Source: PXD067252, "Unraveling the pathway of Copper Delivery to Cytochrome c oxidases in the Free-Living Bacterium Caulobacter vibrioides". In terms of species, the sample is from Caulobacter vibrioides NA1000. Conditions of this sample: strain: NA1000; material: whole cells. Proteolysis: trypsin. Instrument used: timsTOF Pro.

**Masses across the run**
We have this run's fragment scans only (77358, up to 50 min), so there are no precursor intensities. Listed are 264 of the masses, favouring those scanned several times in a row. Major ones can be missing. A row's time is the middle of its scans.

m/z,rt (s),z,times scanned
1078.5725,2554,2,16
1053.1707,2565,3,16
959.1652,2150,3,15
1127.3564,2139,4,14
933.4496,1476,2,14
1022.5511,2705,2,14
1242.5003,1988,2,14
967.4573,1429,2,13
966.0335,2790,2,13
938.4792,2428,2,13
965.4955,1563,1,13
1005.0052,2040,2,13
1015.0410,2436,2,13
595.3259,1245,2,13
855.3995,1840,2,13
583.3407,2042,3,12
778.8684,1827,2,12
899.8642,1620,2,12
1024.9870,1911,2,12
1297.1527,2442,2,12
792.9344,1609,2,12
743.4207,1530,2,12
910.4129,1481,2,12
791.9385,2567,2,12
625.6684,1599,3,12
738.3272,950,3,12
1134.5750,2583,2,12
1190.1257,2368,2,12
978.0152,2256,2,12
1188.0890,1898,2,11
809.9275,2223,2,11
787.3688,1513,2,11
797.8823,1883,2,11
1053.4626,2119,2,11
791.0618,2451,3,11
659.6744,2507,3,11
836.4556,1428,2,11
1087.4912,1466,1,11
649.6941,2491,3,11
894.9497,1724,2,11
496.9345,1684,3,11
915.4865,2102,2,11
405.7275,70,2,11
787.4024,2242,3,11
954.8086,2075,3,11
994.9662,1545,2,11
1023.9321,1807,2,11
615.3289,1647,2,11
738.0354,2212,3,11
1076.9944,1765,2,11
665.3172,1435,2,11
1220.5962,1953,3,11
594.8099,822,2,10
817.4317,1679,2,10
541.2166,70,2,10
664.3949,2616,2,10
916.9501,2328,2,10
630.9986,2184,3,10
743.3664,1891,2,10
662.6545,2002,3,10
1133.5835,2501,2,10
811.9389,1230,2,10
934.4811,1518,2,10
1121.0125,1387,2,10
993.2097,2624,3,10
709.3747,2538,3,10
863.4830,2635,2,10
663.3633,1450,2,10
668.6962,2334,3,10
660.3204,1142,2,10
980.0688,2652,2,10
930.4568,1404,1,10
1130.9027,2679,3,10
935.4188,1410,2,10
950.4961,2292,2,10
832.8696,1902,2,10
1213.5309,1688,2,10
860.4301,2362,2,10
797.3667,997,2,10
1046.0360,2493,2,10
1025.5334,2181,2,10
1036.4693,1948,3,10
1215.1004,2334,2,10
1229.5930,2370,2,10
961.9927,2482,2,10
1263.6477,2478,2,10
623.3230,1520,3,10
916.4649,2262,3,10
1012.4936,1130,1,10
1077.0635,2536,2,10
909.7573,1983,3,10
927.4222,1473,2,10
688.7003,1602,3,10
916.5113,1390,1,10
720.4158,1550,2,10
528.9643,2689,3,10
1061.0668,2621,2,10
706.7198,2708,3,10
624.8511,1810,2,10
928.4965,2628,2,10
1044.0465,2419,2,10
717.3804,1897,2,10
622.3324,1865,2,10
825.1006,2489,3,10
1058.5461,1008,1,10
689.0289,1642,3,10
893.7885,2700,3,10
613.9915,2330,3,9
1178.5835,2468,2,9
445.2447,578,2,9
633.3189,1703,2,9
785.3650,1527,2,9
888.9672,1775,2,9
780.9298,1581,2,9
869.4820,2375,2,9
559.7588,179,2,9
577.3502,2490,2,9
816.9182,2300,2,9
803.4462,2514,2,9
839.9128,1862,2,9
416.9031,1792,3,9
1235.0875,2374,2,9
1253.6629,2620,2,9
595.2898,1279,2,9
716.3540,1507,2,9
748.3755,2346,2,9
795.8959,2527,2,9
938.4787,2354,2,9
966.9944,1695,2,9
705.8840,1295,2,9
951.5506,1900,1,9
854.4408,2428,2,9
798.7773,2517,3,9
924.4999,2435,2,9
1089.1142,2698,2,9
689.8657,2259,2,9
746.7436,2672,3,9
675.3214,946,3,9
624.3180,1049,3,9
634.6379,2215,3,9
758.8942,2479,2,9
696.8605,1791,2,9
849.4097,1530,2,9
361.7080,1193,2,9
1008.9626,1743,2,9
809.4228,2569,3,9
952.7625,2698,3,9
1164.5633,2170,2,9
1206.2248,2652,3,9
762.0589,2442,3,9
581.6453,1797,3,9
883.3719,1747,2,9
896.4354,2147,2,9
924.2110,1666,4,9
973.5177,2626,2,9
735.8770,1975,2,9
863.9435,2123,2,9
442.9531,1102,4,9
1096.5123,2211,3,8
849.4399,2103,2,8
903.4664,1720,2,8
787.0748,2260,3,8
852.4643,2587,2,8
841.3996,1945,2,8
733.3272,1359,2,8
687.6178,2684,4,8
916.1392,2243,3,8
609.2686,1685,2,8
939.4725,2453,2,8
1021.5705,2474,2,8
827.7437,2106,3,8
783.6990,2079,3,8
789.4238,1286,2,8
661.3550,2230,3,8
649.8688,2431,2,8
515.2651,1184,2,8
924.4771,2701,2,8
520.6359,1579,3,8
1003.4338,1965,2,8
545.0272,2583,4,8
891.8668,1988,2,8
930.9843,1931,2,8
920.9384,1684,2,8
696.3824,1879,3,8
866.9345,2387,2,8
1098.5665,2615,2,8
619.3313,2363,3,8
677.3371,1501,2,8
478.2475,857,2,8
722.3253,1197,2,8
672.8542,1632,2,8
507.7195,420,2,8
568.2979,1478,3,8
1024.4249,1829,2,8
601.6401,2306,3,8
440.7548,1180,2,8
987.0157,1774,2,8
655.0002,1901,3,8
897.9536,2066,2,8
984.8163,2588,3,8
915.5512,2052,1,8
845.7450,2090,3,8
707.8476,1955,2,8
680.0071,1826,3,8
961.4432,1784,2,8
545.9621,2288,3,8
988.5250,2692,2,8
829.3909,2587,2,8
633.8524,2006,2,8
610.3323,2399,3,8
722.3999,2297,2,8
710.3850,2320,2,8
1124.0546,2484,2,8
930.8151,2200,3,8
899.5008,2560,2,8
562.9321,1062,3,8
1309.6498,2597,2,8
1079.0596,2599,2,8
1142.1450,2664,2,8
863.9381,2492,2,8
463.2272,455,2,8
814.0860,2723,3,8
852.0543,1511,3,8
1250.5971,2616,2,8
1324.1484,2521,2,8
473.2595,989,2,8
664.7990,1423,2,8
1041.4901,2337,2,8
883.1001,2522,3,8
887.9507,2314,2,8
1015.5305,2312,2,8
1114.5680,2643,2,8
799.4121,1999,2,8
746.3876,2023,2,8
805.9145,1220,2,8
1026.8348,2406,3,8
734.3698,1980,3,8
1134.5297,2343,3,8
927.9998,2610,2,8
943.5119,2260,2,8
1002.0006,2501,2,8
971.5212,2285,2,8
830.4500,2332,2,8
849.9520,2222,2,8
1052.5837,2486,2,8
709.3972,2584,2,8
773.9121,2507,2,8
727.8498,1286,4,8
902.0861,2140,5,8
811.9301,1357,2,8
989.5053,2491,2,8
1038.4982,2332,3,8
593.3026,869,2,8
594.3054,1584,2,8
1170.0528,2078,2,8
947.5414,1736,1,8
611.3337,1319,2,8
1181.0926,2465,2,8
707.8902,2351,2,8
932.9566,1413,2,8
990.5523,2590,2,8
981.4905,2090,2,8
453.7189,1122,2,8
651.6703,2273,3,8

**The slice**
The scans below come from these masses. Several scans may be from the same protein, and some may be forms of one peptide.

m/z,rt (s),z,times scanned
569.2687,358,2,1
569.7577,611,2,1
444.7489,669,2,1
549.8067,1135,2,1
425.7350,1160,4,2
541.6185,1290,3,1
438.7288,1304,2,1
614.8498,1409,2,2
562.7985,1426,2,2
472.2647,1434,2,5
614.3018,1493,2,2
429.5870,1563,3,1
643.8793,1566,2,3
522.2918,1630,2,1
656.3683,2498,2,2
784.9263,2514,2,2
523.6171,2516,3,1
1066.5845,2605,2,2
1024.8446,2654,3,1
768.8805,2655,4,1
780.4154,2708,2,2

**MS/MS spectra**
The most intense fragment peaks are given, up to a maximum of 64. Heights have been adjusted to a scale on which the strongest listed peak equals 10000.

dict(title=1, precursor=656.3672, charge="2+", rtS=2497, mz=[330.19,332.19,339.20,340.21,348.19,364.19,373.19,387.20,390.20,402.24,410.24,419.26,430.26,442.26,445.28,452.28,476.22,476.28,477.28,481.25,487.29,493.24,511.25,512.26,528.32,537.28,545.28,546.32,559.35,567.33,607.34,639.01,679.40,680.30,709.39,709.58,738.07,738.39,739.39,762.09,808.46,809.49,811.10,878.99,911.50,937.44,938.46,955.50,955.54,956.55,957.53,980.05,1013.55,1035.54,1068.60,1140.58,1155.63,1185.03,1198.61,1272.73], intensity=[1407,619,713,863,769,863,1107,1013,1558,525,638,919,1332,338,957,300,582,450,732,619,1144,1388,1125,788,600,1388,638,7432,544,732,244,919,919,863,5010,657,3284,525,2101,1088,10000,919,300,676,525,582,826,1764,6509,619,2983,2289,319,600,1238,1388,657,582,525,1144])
Fragment ions: y3 +NAK (332.19), y4 +L (445.28), y5 +T (546.32), y6 +Y (709.39), y7 +V (808.46), y8 +F (955.54), y9 +L (1068.60), y10 +S (1155.63), b4-H2O (339.20), int. SLF (348.19), int. VYT (364.19), int. FVYT (511.25)
Matches:
* GVSLFVYTLNAK, probability 0.99
From: YjgP/YjgQ family membrane permease (CCNA_01761, A0A0H3C7C4)

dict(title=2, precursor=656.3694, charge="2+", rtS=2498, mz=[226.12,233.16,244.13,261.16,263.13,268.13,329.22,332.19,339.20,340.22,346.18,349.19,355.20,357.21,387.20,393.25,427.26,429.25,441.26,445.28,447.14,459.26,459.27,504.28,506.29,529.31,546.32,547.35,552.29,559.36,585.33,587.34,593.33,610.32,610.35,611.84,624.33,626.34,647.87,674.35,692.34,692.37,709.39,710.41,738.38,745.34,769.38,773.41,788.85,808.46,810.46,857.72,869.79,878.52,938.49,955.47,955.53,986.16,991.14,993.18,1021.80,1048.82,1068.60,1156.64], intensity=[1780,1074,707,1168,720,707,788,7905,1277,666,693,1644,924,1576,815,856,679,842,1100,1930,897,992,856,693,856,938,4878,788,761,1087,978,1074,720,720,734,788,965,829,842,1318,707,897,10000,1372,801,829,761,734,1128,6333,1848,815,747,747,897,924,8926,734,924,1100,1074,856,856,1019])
Same precursor as scan 1 and at about the same time. The peaks in common include that scan's y3, y4, y5, y6, y7, y8 and y9.
Fragment ions: y3 +NAK (332.19), y4 +L (445.28), y5 +T (546.32), y6 +Y (709.39), y6^2 (355.20), y7 +V (808.46), y8 +F (955.53), y9 +L (1068.60), b3 +GVS (244.13), b4 +L (357.21), b5 +F (504.28), y6-NH3 (692.37), y8-NH3 (938.49), b3-H2O (226.12), b4-H2O (339.20), b6-H2O (585.33), a4 (329.22), precursor-NH3^2 (647.87)
Matches:
* GVSLFVYTLNAK, probability 0.99
From: YjgP/YjgQ family membrane permease (CCNA_01761, A0A0H3C7C4)

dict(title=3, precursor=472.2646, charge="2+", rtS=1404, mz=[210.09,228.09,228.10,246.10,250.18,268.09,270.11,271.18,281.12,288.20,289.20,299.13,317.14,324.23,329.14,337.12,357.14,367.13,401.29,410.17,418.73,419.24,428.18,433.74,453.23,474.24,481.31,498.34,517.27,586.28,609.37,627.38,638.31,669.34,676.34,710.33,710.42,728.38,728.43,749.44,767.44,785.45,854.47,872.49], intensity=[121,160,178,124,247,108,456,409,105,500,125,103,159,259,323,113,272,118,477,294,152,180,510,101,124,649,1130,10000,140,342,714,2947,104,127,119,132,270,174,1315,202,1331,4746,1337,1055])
Fragment ions: y2 +IR (288.20), y3 +L (401.29), y4 +P (498.34), y5 +E (627.38), y6 +T (728.43), y7 +G (785.45), y8 +S (872.49), b4 (317.14), y2-NH3 (271.18), y4-NH3 (481.31), y5-H2O (609.37), y6-H2O (710.42), y7-H2O (767.44), y8-H2O (854.47), b4-H2O (299.13), b5-H2O (428.18), b7-H2O (638.31), int. PLI (324.23)
Matches:
* ASGTEPLIR, probability 0.99
From: Phosphoglucosamine mutase (glmM, B8GXK7)

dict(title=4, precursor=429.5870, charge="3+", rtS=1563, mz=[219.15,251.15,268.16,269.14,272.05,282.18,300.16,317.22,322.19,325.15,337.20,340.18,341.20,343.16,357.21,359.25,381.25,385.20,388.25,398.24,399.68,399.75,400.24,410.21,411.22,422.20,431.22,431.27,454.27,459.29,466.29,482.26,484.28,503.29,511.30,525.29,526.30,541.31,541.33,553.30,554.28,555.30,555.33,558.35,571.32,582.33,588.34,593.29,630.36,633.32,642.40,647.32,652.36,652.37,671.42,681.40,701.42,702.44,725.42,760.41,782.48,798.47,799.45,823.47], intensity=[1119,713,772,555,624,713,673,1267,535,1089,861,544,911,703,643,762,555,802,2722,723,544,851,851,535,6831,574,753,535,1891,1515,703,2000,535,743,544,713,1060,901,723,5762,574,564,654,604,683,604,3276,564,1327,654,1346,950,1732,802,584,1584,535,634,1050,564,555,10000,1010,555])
Fragment ions: y3 +AVK (317.22), y4 +A (388.25), y5 +A (459.29), y6 +E (588.34), y7 +L (701.42), y8 +P (798.47), y8^2 (399.75), b7-H2O (681.40), a2 (219.15), int. PLE (340.18), int. EAAA (343.16), int. PLEA (411.22), int. PLEAA (482.26), int. PLEAAA (553.30)
Matches:
* FVGGKPLEAAAVK, probability 0.99
From: Phosphoglucosamine mutase (glmM, B8GXK7)

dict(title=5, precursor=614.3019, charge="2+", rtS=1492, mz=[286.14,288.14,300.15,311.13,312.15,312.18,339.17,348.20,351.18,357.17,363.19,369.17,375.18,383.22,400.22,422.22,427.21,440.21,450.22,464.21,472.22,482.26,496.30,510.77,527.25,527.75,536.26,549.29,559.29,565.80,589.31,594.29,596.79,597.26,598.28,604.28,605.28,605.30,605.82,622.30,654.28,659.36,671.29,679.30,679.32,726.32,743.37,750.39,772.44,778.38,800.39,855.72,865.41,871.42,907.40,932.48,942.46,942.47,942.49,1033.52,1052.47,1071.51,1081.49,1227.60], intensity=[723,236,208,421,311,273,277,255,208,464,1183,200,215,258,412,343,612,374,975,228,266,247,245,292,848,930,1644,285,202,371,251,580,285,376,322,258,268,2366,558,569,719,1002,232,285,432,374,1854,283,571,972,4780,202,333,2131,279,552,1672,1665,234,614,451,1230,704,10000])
Fragment ions: y3 +TDK (363.19), y4 +S (450.22), y5 +V (549.29), y7 +HG (743.37), y8 +G (800.39), y9 +A (871.42), y10 +A (942.46), y11 +E (1071.51), y11^2 (536.26), b3 +GVE (286.14), b4 +A (357.17), b7 +AGH (622.30), b8 +G (679.32), b9 +V (778.38), b10 +S (865.41), b12 +TD (1081.49), y9-H2O^2 (427.21), y11-H2O^2 (527.25), b4-H2O (339.17), b7-H2O (604.28), a7 (594.29), a9 (750.39), precursor-H2O^2 (605.30), precursor (1227.60), y11-H2O^2+i (527.75)
Matches:
* GVEAAGHGVSTDK, probability 0.99
From: Tryptophan synthase beta chain (trpB, P12290)

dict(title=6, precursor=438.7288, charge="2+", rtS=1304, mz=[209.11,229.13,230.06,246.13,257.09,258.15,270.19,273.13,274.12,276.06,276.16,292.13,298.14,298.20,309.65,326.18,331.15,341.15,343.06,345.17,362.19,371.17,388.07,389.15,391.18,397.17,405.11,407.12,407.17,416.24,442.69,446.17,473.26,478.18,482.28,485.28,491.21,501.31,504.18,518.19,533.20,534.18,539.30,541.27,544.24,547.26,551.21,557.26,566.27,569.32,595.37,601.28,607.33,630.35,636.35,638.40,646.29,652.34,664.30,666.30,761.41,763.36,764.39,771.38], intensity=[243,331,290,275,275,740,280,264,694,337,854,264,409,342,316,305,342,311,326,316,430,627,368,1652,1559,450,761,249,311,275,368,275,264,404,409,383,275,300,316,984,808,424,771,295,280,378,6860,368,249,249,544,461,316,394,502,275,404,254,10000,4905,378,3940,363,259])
Fragment ions: y2 +EK (276.16), y3 +D (391.18), y4 +C[Carbamidomethyl] (551.21), y5 +I (664.30), y6 +V (763.36), y2-H2O (258.15), y4-H2O (533.20), y4-NH3 (534.18), y5-H2O (646.29), int. IC[Carbamidomethyl] (274.12), int. IC[Carbamidomethyl]D (389.15), int. C[Carbamidomethyl]DE (405.11), int. IC[Carbamidomethyl]DE (518.19)
Matches:
* LVIC[Carbamidomethyl]DEK, probability 0.99
From: Phosphoglucosamine mutase (glmM, B8GXK7)

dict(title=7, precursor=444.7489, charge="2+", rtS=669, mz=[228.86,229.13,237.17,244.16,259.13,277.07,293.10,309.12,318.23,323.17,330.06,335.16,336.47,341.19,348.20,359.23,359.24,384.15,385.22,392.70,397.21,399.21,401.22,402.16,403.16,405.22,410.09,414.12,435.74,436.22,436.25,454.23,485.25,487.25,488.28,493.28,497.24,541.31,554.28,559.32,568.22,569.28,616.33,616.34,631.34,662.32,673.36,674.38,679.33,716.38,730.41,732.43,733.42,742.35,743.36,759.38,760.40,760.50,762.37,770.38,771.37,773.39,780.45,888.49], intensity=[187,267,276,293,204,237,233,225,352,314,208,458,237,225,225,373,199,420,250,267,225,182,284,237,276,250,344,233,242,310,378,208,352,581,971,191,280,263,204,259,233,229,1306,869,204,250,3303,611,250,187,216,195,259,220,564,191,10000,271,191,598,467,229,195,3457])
Fragment ions: y3 +LAR (359.24), y4 +E (488.28), y5 +A (559.32), y6 +G (616.34), y7 +G (673.36), y8 +S (760.40), b5 (401.22), y2-NH3 (229.13), y5-H2O (541.31), y8-NH3 (743.36), precursor-H2O^2 (435.74), precursor (888.49)
Matches:
* KSGGAELAR, probability 0.99
From: Cell cycle regulatory protein GcrA (gcrA, A0A0H3C9J4)

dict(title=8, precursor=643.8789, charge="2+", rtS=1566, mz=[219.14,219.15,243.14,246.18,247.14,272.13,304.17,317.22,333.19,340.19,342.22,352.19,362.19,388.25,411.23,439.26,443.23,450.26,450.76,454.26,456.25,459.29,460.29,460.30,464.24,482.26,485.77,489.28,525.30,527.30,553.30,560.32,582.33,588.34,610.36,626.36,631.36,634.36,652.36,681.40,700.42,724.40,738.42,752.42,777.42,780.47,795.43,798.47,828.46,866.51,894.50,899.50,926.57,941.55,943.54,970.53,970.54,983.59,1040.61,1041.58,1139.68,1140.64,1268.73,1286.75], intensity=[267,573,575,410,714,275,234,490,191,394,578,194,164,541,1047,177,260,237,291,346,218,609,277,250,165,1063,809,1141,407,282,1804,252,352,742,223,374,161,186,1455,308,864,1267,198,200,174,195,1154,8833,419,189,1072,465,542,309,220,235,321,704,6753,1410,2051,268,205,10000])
The same neutral mass as scan 4, in a different charge state and at about the same time. The peaks in common include that scan's y3, y4, y5, y6 and y8.
Fragment ions: y2 +VK (246.18), y3 +A (317.22), y4 +A (388.25), y5 +A (459.29), y6 +E (588.34), y8 +PL (798.47), y9 +K (926.57), y10 +G (983.59), y11 +G (1040.61), y12 +V (1139.68), b2 +FV (247.14), b3 +G (304.17), b5 +GK (489.28), b8 +PLE (828.46), b9 +A (899.50), b10 +A (970.54), b10^2 (485.77), b11 +A (1041.58), b12 +V (1140.64), y8-H2O (780.47), a2 (219.15), precursor (1286.75), int. GGK (243.14), int. EAA (272.13), int. PLE (340.19), int. PLEAA (482.26), int. PLEAAA (553.30)
Matches:
* FVGGKPLEAAAVK, probability 0.99
From: Phosphoglucosamine mutase (glmM, B8GXK7)

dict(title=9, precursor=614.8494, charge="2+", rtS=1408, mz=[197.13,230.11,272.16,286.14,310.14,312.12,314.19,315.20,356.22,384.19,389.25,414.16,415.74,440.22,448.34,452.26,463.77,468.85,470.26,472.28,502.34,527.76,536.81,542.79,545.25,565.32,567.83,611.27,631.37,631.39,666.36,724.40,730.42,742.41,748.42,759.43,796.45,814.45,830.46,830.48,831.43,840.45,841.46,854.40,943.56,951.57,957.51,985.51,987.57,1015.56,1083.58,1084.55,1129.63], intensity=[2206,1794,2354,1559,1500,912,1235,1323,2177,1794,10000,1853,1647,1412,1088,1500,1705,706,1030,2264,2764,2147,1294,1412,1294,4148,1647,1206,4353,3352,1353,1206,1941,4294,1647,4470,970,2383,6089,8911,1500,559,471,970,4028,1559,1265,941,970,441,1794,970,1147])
Fragment ions: y4 (389.25), y5 +L (502.34), y6 +E (631.37), y7 +Q (759.43), y8 +A (830.48), y8^2 (415.74), y9 +I (943.56), y9^2 (472.28), y10^2 +E (536.81), y11 +G (1129.63), y11^2 (565.32), b3 +VGE (286.14), b5 +IA (470.26), b8 +QEL (840.45), y3-NH3 (315.20), y7-NH3 (742.41), y9-NH3^2 (463.77), b5-H2O (452.26)
Matches:
* VGEIAQELGKGK, probability 0.99
From: Tryptophan synthase beta chain (trpB, P12290)

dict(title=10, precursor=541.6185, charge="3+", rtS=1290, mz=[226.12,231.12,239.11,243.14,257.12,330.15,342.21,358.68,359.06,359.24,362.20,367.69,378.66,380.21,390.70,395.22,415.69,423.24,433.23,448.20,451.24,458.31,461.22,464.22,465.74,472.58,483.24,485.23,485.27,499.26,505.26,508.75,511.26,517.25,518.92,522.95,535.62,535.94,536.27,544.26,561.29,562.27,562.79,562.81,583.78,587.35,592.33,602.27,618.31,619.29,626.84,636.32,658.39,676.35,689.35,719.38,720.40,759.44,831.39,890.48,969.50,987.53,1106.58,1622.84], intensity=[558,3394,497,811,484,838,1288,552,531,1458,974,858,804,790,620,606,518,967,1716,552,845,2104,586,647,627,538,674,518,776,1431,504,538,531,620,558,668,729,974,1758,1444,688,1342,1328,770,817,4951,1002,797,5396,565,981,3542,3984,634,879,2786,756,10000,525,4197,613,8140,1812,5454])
Fragment ions: y3 +ALR (359.24), y4 +V (458.31), y5 +E (587.35), y6 +A (658.39), y7 +T (759.44), y8 +M (890.48), y9 +P (987.53), y10^2 +H (562.79), y11^2 +K (626.84), y13^2 +AN (719.38), b5 (499.26), b6 +H (636.32), b9^2 +PMT (483.24), y3-NH3 (342.21), y9-H2O (969.50), y10-H2O (1106.58), b3-H2O (239.11), b6-H2O (618.31), b6-NH3 (619.29), b7-NH3^2 (358.68), precursor-H2O^3 (535.62), precursor-NH3^3 (535.94), precursor (1622.84), int. PMT (330.15), precursor-NH3^3+i (536.27)
Matches:
* GQANKHPMTAEVALR, probability 0.99
From: Phosphoglucosamine mutase (glmM, B8GXK7)

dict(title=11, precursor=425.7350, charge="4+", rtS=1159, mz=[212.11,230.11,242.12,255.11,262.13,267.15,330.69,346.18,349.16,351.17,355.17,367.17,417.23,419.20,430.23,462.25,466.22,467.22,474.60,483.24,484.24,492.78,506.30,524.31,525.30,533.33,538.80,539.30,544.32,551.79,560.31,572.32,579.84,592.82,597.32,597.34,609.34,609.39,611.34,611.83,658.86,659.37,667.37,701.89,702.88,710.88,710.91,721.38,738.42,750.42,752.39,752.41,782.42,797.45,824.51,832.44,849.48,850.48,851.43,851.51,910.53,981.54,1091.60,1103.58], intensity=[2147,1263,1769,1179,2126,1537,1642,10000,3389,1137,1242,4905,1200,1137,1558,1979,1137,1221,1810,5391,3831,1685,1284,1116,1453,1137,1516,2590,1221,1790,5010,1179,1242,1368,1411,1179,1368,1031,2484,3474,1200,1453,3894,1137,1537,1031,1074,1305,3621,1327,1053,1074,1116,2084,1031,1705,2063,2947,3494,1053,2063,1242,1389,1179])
Fragment ions: y3 +GNR (346.18), y4 +H (483.24), y4^2 (242.12), y7 +GVL (752.41), y8 +P (849.48), y11^2 +GGR (560.31), y13^2 +LT (667.37), y14^2 +S (710.88), b4 (367.17), b9 (851.43), b13^2 (609.34), y4-NH3 (466.22), y8-NH3 (832.44), y11-NH3^2 (551.79), y13-NH3^2 (658.86), y14-H2O^2 (701.89), b3-H2O (262.13), b4-H2O (349.16), b5-H2O (462.25), b9-H2O^2 (417.23), int. AAS (230.11)
Matches:
* HAASLTGGRPGVLHGNR, probability 0.90
From: Tryptophan synthase beta chain (trpB, P12290)

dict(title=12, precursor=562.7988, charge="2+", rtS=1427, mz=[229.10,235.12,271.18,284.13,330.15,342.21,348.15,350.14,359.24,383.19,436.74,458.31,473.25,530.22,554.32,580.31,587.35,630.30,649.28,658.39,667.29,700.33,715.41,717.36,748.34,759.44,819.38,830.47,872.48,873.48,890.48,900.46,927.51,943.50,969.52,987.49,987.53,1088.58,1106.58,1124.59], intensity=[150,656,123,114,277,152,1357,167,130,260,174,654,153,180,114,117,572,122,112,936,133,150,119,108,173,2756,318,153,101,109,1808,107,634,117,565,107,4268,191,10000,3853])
Against scan 10, the neutral mass is about 498.25 Da lighter. The peaks in common include scan 10's y3, y4, y5, y6, y7, y8 and y9.
Fragment ions: y3 +ALR (359.24), y4 +V (458.31), y5 +E (587.35), y6 +A (658.39), y7 +T (759.44), y8 +M (890.48), y9 +P (987.53), b2 +HP (235.12), b6 (667.29), y2-NH3 (271.18), y3-NH3 (342.21), y8-H2O^2 (436.74), y9-H2O (969.52), b3-H2O (348.15), b6-H2O (649.28), b7-H2O (748.34), b8-H2O (819.38), precursor (1124.59), int. PMT (330.15)
Matches:
* HPMTAEVALR, probability 0.99
From: Phosphoglucosamine mutase (glmM, B8GXK7)

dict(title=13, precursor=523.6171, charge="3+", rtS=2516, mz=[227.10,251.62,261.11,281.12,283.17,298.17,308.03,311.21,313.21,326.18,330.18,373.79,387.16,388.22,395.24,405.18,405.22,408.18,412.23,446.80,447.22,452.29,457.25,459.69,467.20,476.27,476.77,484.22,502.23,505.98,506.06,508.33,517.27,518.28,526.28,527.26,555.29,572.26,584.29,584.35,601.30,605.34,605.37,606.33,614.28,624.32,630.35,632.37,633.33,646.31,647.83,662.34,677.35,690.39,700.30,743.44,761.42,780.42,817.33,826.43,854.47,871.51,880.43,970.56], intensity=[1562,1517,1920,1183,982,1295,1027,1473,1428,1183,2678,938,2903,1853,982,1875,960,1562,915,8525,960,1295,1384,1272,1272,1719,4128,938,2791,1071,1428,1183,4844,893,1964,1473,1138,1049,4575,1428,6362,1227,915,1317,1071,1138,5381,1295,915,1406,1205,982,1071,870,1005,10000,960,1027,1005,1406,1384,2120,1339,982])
Fragment ions: y3 +NVR (388.22), y4 +E (517.27), y5 +L (630.35), y6 +L (743.44), y7 +Q (871.51), b3 +QFE (405.18), b4 +P (502.23), b5 +V (601.30), y7-NH3 (854.47), y8-NH3^2 (476.27), b3-H2O (387.16), b4-H2O (484.22)
Matches:
* QFEPVPQLLENVR, probability 0.99
From: Phosphoglucosamine mutase (glmM, B8GXK7)

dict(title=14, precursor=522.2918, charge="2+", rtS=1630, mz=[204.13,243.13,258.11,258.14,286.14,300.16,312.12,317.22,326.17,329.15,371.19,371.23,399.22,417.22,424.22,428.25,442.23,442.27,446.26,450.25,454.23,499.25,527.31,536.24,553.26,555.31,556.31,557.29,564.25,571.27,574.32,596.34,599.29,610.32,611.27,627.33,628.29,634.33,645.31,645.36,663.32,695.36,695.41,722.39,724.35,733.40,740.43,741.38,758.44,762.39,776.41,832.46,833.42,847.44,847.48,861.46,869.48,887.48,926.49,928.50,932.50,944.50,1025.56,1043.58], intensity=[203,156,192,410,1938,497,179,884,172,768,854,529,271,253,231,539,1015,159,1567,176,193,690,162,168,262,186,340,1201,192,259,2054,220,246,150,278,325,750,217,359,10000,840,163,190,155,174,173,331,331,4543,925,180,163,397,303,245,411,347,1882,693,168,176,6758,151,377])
Relative to scan 9, the neutral mass is about 185.12 Da lighter. Shared peaks include that scan's b3. Shifted by that mass: that scan's y4 to 204.13 (y2 here), y5 to 317.22 (y3 here), y6 to 446.26 (y4 here), y7 to 574.32 (y5 here), y8 to 645.36 (y6 here).
Fragment ions: y2 +GK (204.13), y3 +L (317.22), y4 +E (446.26), y5 +Q (574.32), y6 +A (645.36), y7 +I (758.44), y8 +E (887.48), y9 +G (944.50), b3 +VGE (286.14), b4 +I (399.22), y4-H2O (428.25), y5-H2O (556.31), y5-NH3 (557.29), y7-H2O (740.43), y8-H2O (869.48), y9-H2O (926.49), a3 (258.14), a4 (371.23), precursor (1043.58), int. EI (243.13), int. GEI (300.16), int. AQE (329.15), int. QEL (371.19), int. EIAQ (442.23)
Matches:
* VGEIAQELGK, probability 0.99
From: Tryptophan synthase beta chain (trpB, P12290)

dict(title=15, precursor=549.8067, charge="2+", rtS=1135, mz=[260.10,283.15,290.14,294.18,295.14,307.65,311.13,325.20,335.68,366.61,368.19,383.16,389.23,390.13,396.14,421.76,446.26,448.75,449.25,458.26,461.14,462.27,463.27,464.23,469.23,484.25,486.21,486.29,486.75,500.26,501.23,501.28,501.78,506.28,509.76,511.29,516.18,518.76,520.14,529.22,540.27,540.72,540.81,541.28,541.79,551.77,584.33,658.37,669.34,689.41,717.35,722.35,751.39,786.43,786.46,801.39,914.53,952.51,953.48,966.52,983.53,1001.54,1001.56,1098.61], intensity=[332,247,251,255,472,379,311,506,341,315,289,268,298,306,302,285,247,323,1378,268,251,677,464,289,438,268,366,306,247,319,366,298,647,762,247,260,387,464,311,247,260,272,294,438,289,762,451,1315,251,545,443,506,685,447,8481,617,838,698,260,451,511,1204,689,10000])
Fragment ions: y2 +FK (294.18), y4 +PA (462.27), y6 +AR (689.41), y7 +P (786.46), y8 +Q (914.53), y9 +S (1001.56), y9^2 (501.28), b9 (952.51), y8-NH3^2 (449.25), y9-H2O (983.53), b3-H2O (295.14), precursor (1098.61)
Matches:
* PSQPARPAFK, probability 0.99
From: Cell cycle regulatory protein GcrA (gcrA, A0A0H3C9J4)

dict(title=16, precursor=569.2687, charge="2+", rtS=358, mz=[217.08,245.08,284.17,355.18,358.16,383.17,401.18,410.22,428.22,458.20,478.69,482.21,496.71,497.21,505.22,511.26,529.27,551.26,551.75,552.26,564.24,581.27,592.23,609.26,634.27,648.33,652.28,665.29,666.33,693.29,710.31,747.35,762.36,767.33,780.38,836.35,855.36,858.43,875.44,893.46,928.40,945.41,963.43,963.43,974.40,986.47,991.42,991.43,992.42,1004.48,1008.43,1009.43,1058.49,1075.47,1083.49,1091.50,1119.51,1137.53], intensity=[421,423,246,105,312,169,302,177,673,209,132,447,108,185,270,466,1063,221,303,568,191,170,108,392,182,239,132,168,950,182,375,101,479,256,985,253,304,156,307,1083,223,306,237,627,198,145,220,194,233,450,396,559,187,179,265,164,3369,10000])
Fragment ions: y2 +HK (284.17), y4 +GS (428.22), y5 +T (529.27), y6 +H (666.33), y7 +N (780.38), y8 +L (893.46), b2 +DE (245.08), b3 +L (358.16), b5 +NH (609.26), b6 +T (710.31), b7 +G (767.33), b9 +SH (991.42), y4-H2O (410.22), y5-H2O (511.26), y6-H2O (648.33), y7-H2O (762.36), y8-H2O (875.44), y9-H2O (1004.48), b5-NH3 (592.23), b6-NH3 (693.29), b8-H2O (836.35), b9-NH3 (974.40), a2 (217.08), a5 (581.27), a9 (963.43), precursor (1137.53), int. HTGS (383.17), b9+i (992.42)
Matches:
* DELNHTGSHK, probability 0.99
From: Tryptophan synthase beta chain (trpB, P12290)

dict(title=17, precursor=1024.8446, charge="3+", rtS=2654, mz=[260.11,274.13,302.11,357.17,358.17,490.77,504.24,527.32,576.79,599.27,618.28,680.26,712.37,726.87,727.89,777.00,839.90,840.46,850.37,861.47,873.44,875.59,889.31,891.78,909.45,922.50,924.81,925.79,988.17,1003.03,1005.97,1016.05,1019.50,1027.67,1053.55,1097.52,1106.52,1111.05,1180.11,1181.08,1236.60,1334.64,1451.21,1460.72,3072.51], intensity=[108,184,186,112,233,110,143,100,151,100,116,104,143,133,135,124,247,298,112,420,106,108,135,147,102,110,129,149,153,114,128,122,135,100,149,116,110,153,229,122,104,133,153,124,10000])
Fragment ions: y7 (861.47), y14^2 (726.87), y18^2 (1003.03), y19^2 +T (1053.55), y20^2 +D (1111.05), b20^2 (1106.52), b22^2 +PY (1236.60), b24^2 +PV (1334.64), b20-H2O^2 (1097.52), precursor (3072.51)
Matches:
* DWVTNVHDTYYLIGTAAGPHPYPVMVR, probability 0.90
From: Tryptophan synthase beta chain (trpB, P12290)

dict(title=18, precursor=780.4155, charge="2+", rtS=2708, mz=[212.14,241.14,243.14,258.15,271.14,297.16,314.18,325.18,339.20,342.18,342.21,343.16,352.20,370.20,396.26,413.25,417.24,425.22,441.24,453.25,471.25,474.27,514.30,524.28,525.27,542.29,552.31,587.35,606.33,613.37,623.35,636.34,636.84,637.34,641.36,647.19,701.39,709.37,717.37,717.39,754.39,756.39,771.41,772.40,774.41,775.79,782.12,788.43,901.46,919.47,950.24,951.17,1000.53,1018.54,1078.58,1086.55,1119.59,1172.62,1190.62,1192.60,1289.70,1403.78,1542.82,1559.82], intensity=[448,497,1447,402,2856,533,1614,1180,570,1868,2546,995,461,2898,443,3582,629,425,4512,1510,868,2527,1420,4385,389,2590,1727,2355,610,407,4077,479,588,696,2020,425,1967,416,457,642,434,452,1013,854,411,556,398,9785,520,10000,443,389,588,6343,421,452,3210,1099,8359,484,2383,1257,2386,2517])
Fragment ions: y3 +LER (417.24), y4 +G (474.27), y5 +L (587.35), y6 +N (701.39), y7 +S (788.43), y8 +M (919.47), y9 +V (1018.54), y10 +T (1119.59), y11 +A (1190.62), y12 +V (1289.70), b4 (271.14), b5 +V (370.20), b6 +A (441.24), b7 +T (542.29), b8 +V (641.36), b9 +M (772.40), b12 +SNL (1086.55), y8-H2O (901.46), y9-H2O (1000.53), y11-H2O (1172.62), y12-H2O^2 (636.34), y12-NH3^2 (636.84), b5-H2O (352.20), b7-H2O (524.28), b8-H2O (623.35), b9-H2O (754.39), a4 (243.14), a5 (342.21), a6 (413.25), a7 (514.30), precursor-H2O^2 (771.41), precursor (1559.82), y12-NH3^2+i (637.34)
Matches:
* GGGVVATVMSNLGLER, probability 0.99
From: Phosphoglucosamine mutase (glmM, B8GXK7)

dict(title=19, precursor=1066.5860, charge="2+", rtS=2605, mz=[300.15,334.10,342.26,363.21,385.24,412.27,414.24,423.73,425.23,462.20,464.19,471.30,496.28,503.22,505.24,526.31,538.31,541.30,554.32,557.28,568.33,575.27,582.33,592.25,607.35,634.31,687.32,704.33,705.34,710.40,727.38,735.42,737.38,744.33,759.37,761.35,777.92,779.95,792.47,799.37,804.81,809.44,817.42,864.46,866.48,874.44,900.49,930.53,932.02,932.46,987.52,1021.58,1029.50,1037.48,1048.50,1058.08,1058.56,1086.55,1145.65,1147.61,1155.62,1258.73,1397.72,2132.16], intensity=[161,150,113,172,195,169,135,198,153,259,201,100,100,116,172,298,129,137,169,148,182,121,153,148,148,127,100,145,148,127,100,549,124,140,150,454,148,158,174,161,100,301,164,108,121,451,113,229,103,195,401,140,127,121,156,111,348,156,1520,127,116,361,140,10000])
Fragment ions: y7 (735.42), y8 +E (864.46), y11 +PAL (1145.65), y12 +I (1258.73), b4 (462.20), b6 +LE (704.33), b7 +G (761.35), b8 +I (874.44), b9 +I (987.52), b11 +PA (1155.62), b13 +LE (1397.72), y4-H2O (412.27), b5-H2O (557.28), precursor-NH3^2 (1058.08), precursor (2132.16)
Matches:
* LC[Carbamidomethyl]STLEGIIPALEPAHALAR, probability 0.90
From: Tryptophan synthase beta chain (trpB, P12290)

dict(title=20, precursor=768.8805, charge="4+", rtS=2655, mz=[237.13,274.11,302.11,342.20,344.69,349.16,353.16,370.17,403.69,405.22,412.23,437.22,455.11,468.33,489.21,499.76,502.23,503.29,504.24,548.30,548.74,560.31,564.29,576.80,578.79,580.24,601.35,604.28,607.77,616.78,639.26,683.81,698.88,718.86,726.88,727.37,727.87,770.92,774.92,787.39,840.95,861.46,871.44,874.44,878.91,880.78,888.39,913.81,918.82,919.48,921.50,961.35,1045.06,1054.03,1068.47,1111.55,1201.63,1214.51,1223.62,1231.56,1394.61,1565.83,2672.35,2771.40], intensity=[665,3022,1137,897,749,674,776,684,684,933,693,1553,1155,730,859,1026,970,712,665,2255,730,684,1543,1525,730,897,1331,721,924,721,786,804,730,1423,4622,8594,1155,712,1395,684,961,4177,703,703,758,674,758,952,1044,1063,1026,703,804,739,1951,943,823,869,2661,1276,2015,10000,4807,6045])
Fragment ions: y3 +MVR (405.22), y5 +PV (601.35), y7 +PY (861.46), y8^2 +H (499.76), y9^2 +P (548.30), y10^2 +G (576.80), y11 +A (1223.62), y14^2 +GTA (726.88), y15 +I (1565.83), y16^3 +L (560.31), y17^2 +Y (921.50), y24 (2672.35), y25 +V (2771.40), b2 +DW (302.11), b4 +VT (502.23), b9 (1068.47), b10 +Y (1231.56), b11 +Y (1394.61), y15-NH3^2 (774.92), b10-NH3 (1214.51), b10-NH3^2 (607.77), a2 (274.11), int. VH (237.13)
Matches:
* DWVTNVHDTYYLIGTAAGPHPYPVMVR, probability 0.99
From: Tryptophan synthase beta chain (trpB, P12290)

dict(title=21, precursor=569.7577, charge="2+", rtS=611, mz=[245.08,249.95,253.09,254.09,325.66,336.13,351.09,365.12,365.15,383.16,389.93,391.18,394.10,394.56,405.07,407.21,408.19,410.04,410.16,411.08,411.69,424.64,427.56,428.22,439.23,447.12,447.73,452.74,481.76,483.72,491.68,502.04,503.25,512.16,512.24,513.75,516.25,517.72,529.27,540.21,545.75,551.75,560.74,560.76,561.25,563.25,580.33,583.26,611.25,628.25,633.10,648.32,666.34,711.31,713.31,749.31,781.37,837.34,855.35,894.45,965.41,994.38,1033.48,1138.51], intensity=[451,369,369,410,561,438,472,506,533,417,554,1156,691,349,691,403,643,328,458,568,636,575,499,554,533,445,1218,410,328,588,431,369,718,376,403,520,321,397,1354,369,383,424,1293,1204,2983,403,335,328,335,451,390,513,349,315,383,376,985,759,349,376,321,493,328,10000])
Against scan 16, this peptide measures about 0.98 Da heavier. The peaks in common include that scan's b2, y4, y5 and y6. Moved by the same mass: that scan's y7 to 781.37, y8 to 894.45.
Fragment ions: y4 (428.22), y5 +T (529.27), y6 +H (666.34), y7 +N[Deamidated] (781.37), y7^2 (391.18), y8 +L (894.45), y8^2 (447.73), y9^2 +E (512.24), b2 +DE (245.08), b6 (711.31), b8 +GS (855.35), y6-H2O (648.32), y9-H2O^2 (503.25), b8-H2O (837.34), precursor-H2O^2 (560.76), precursor-NH3^2 (561.25), precursor (1138.51)
Matches:
* DELN[Deamidated]HTGSHK, probability 0.99
From: Tryptophan synthase beta chain (trpB, P12290)

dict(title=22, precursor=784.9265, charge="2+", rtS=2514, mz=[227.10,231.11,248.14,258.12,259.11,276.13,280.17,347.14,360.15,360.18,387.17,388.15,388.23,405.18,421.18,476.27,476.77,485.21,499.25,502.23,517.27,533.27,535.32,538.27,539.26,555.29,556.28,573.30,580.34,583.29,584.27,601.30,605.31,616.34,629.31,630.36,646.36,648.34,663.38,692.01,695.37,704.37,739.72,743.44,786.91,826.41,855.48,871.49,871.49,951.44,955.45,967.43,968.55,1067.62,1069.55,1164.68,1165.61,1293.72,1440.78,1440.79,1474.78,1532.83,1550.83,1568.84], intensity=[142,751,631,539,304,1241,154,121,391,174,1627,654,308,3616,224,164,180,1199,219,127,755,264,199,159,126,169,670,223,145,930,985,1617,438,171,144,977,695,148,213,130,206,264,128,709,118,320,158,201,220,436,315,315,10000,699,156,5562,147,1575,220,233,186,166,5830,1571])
The same neutral mass as scan 13, at another charge and at about the same time. Shared peaks include that scan's b3, b4, b5, y3, y4, y5, y6 and y7.
Fragment ions: y3 +NVR (388.23), y4 +E (517.27), y5 +L (630.36), y6 +L (743.44), y7 +Q (871.49), y8 +P (968.55), y9 +V (1067.62), y10 +P (1164.68), y11 +E (1293.72), y12 +F (1440.78), b2 +QF (276.13), b3 +E (405.18), b4 +P (502.23), b5 +V (601.30), b7 +PQ (826.41), y8-NH3^2 (476.27), b2-H2O (258.12), b2-NH3 (259.11), b3-H2O (387.17), b3-NH3 (388.15), b4-NH3 (485.21), b5-H2O (583.29), b5-NH3 (584.27), a2 (248.14), a5 (573.30), precursor (1568.84), int. PVPQL (535.32), y8-NH3^2+i (476.77)
Matches:
* QFEPVPQLLENVR, probability 0.99
From: Phosphoglucosamine mutase (glmM, B8GXK7)

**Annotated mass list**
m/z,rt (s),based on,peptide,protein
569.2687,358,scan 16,DELNHTGSHK,trpB
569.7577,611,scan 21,DELN[Deamidated]HTGSHK,trpB
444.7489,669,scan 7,KSGGAELAR,gcrA
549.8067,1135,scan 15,PSQPARPAFK,gcrA
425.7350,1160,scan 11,HAASLTGGRPGVLHGNR,trpB
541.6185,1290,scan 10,GQANKHPMTAEVALR,glmM
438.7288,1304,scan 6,LVIC[Carbamidomethyl]DEK,glmM
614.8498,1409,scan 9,VGEIAQELGKGK,trpB
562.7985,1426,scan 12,HPMTAEVALR,glmM
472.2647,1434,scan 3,ASGTEPLIR,glmM
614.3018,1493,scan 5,GVEAAGHGVSTDK,trpB
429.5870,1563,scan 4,FVGGKPLEAAAVK,glmM
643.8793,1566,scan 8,FVGGKPLEAAAVK,glmM
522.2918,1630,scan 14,VGEIAQELGK,trpB
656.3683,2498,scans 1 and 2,GVSLFVYTLNAK,YjgP/YjgQ family membrane permease (A0A0H3C7C4)
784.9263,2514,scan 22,QFEPVPQLLENVR,glmM
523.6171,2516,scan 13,QFEPVPQLLENVR,glmM
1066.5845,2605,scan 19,LC[Carbamidomethyl]STLEGIIPALEPAHALAR,trpB
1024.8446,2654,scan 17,DWVTNVHDTYYLIGTAAGPHPYPVMVR,trpB
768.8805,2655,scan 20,DWVTNVHDTYYLIGTAAGPHPYPVMVR,trpB
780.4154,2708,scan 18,GGGVVATVMSNLGLER,glmM

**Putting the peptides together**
- Scans 3, 4, 6, 8, 10, 12, 13, 18 and 22: 7 peptides of Phosphoglucosamine mutase (glmM, B8GXK7). These scans cover residues 14-28, 251-257, 282-297, 370-395 and 415-423 of its 448 residues.
- Scans 5, 9, 11, 14, 16, 17, 19, 20 and 21: 7 peptides of Tryptophan synthase beta chain (trpB, P12290). These scans cover residues 90-99, 188-214, 266-295 and 350-381 of its 406 residues.
- Scans 7 and 15: 2 peptides of Cell cycle regulatory protein GcrA (gcrA, A0A0H3C9J4). These scans cover residues 51-60 and 159-167 of its 173 residues.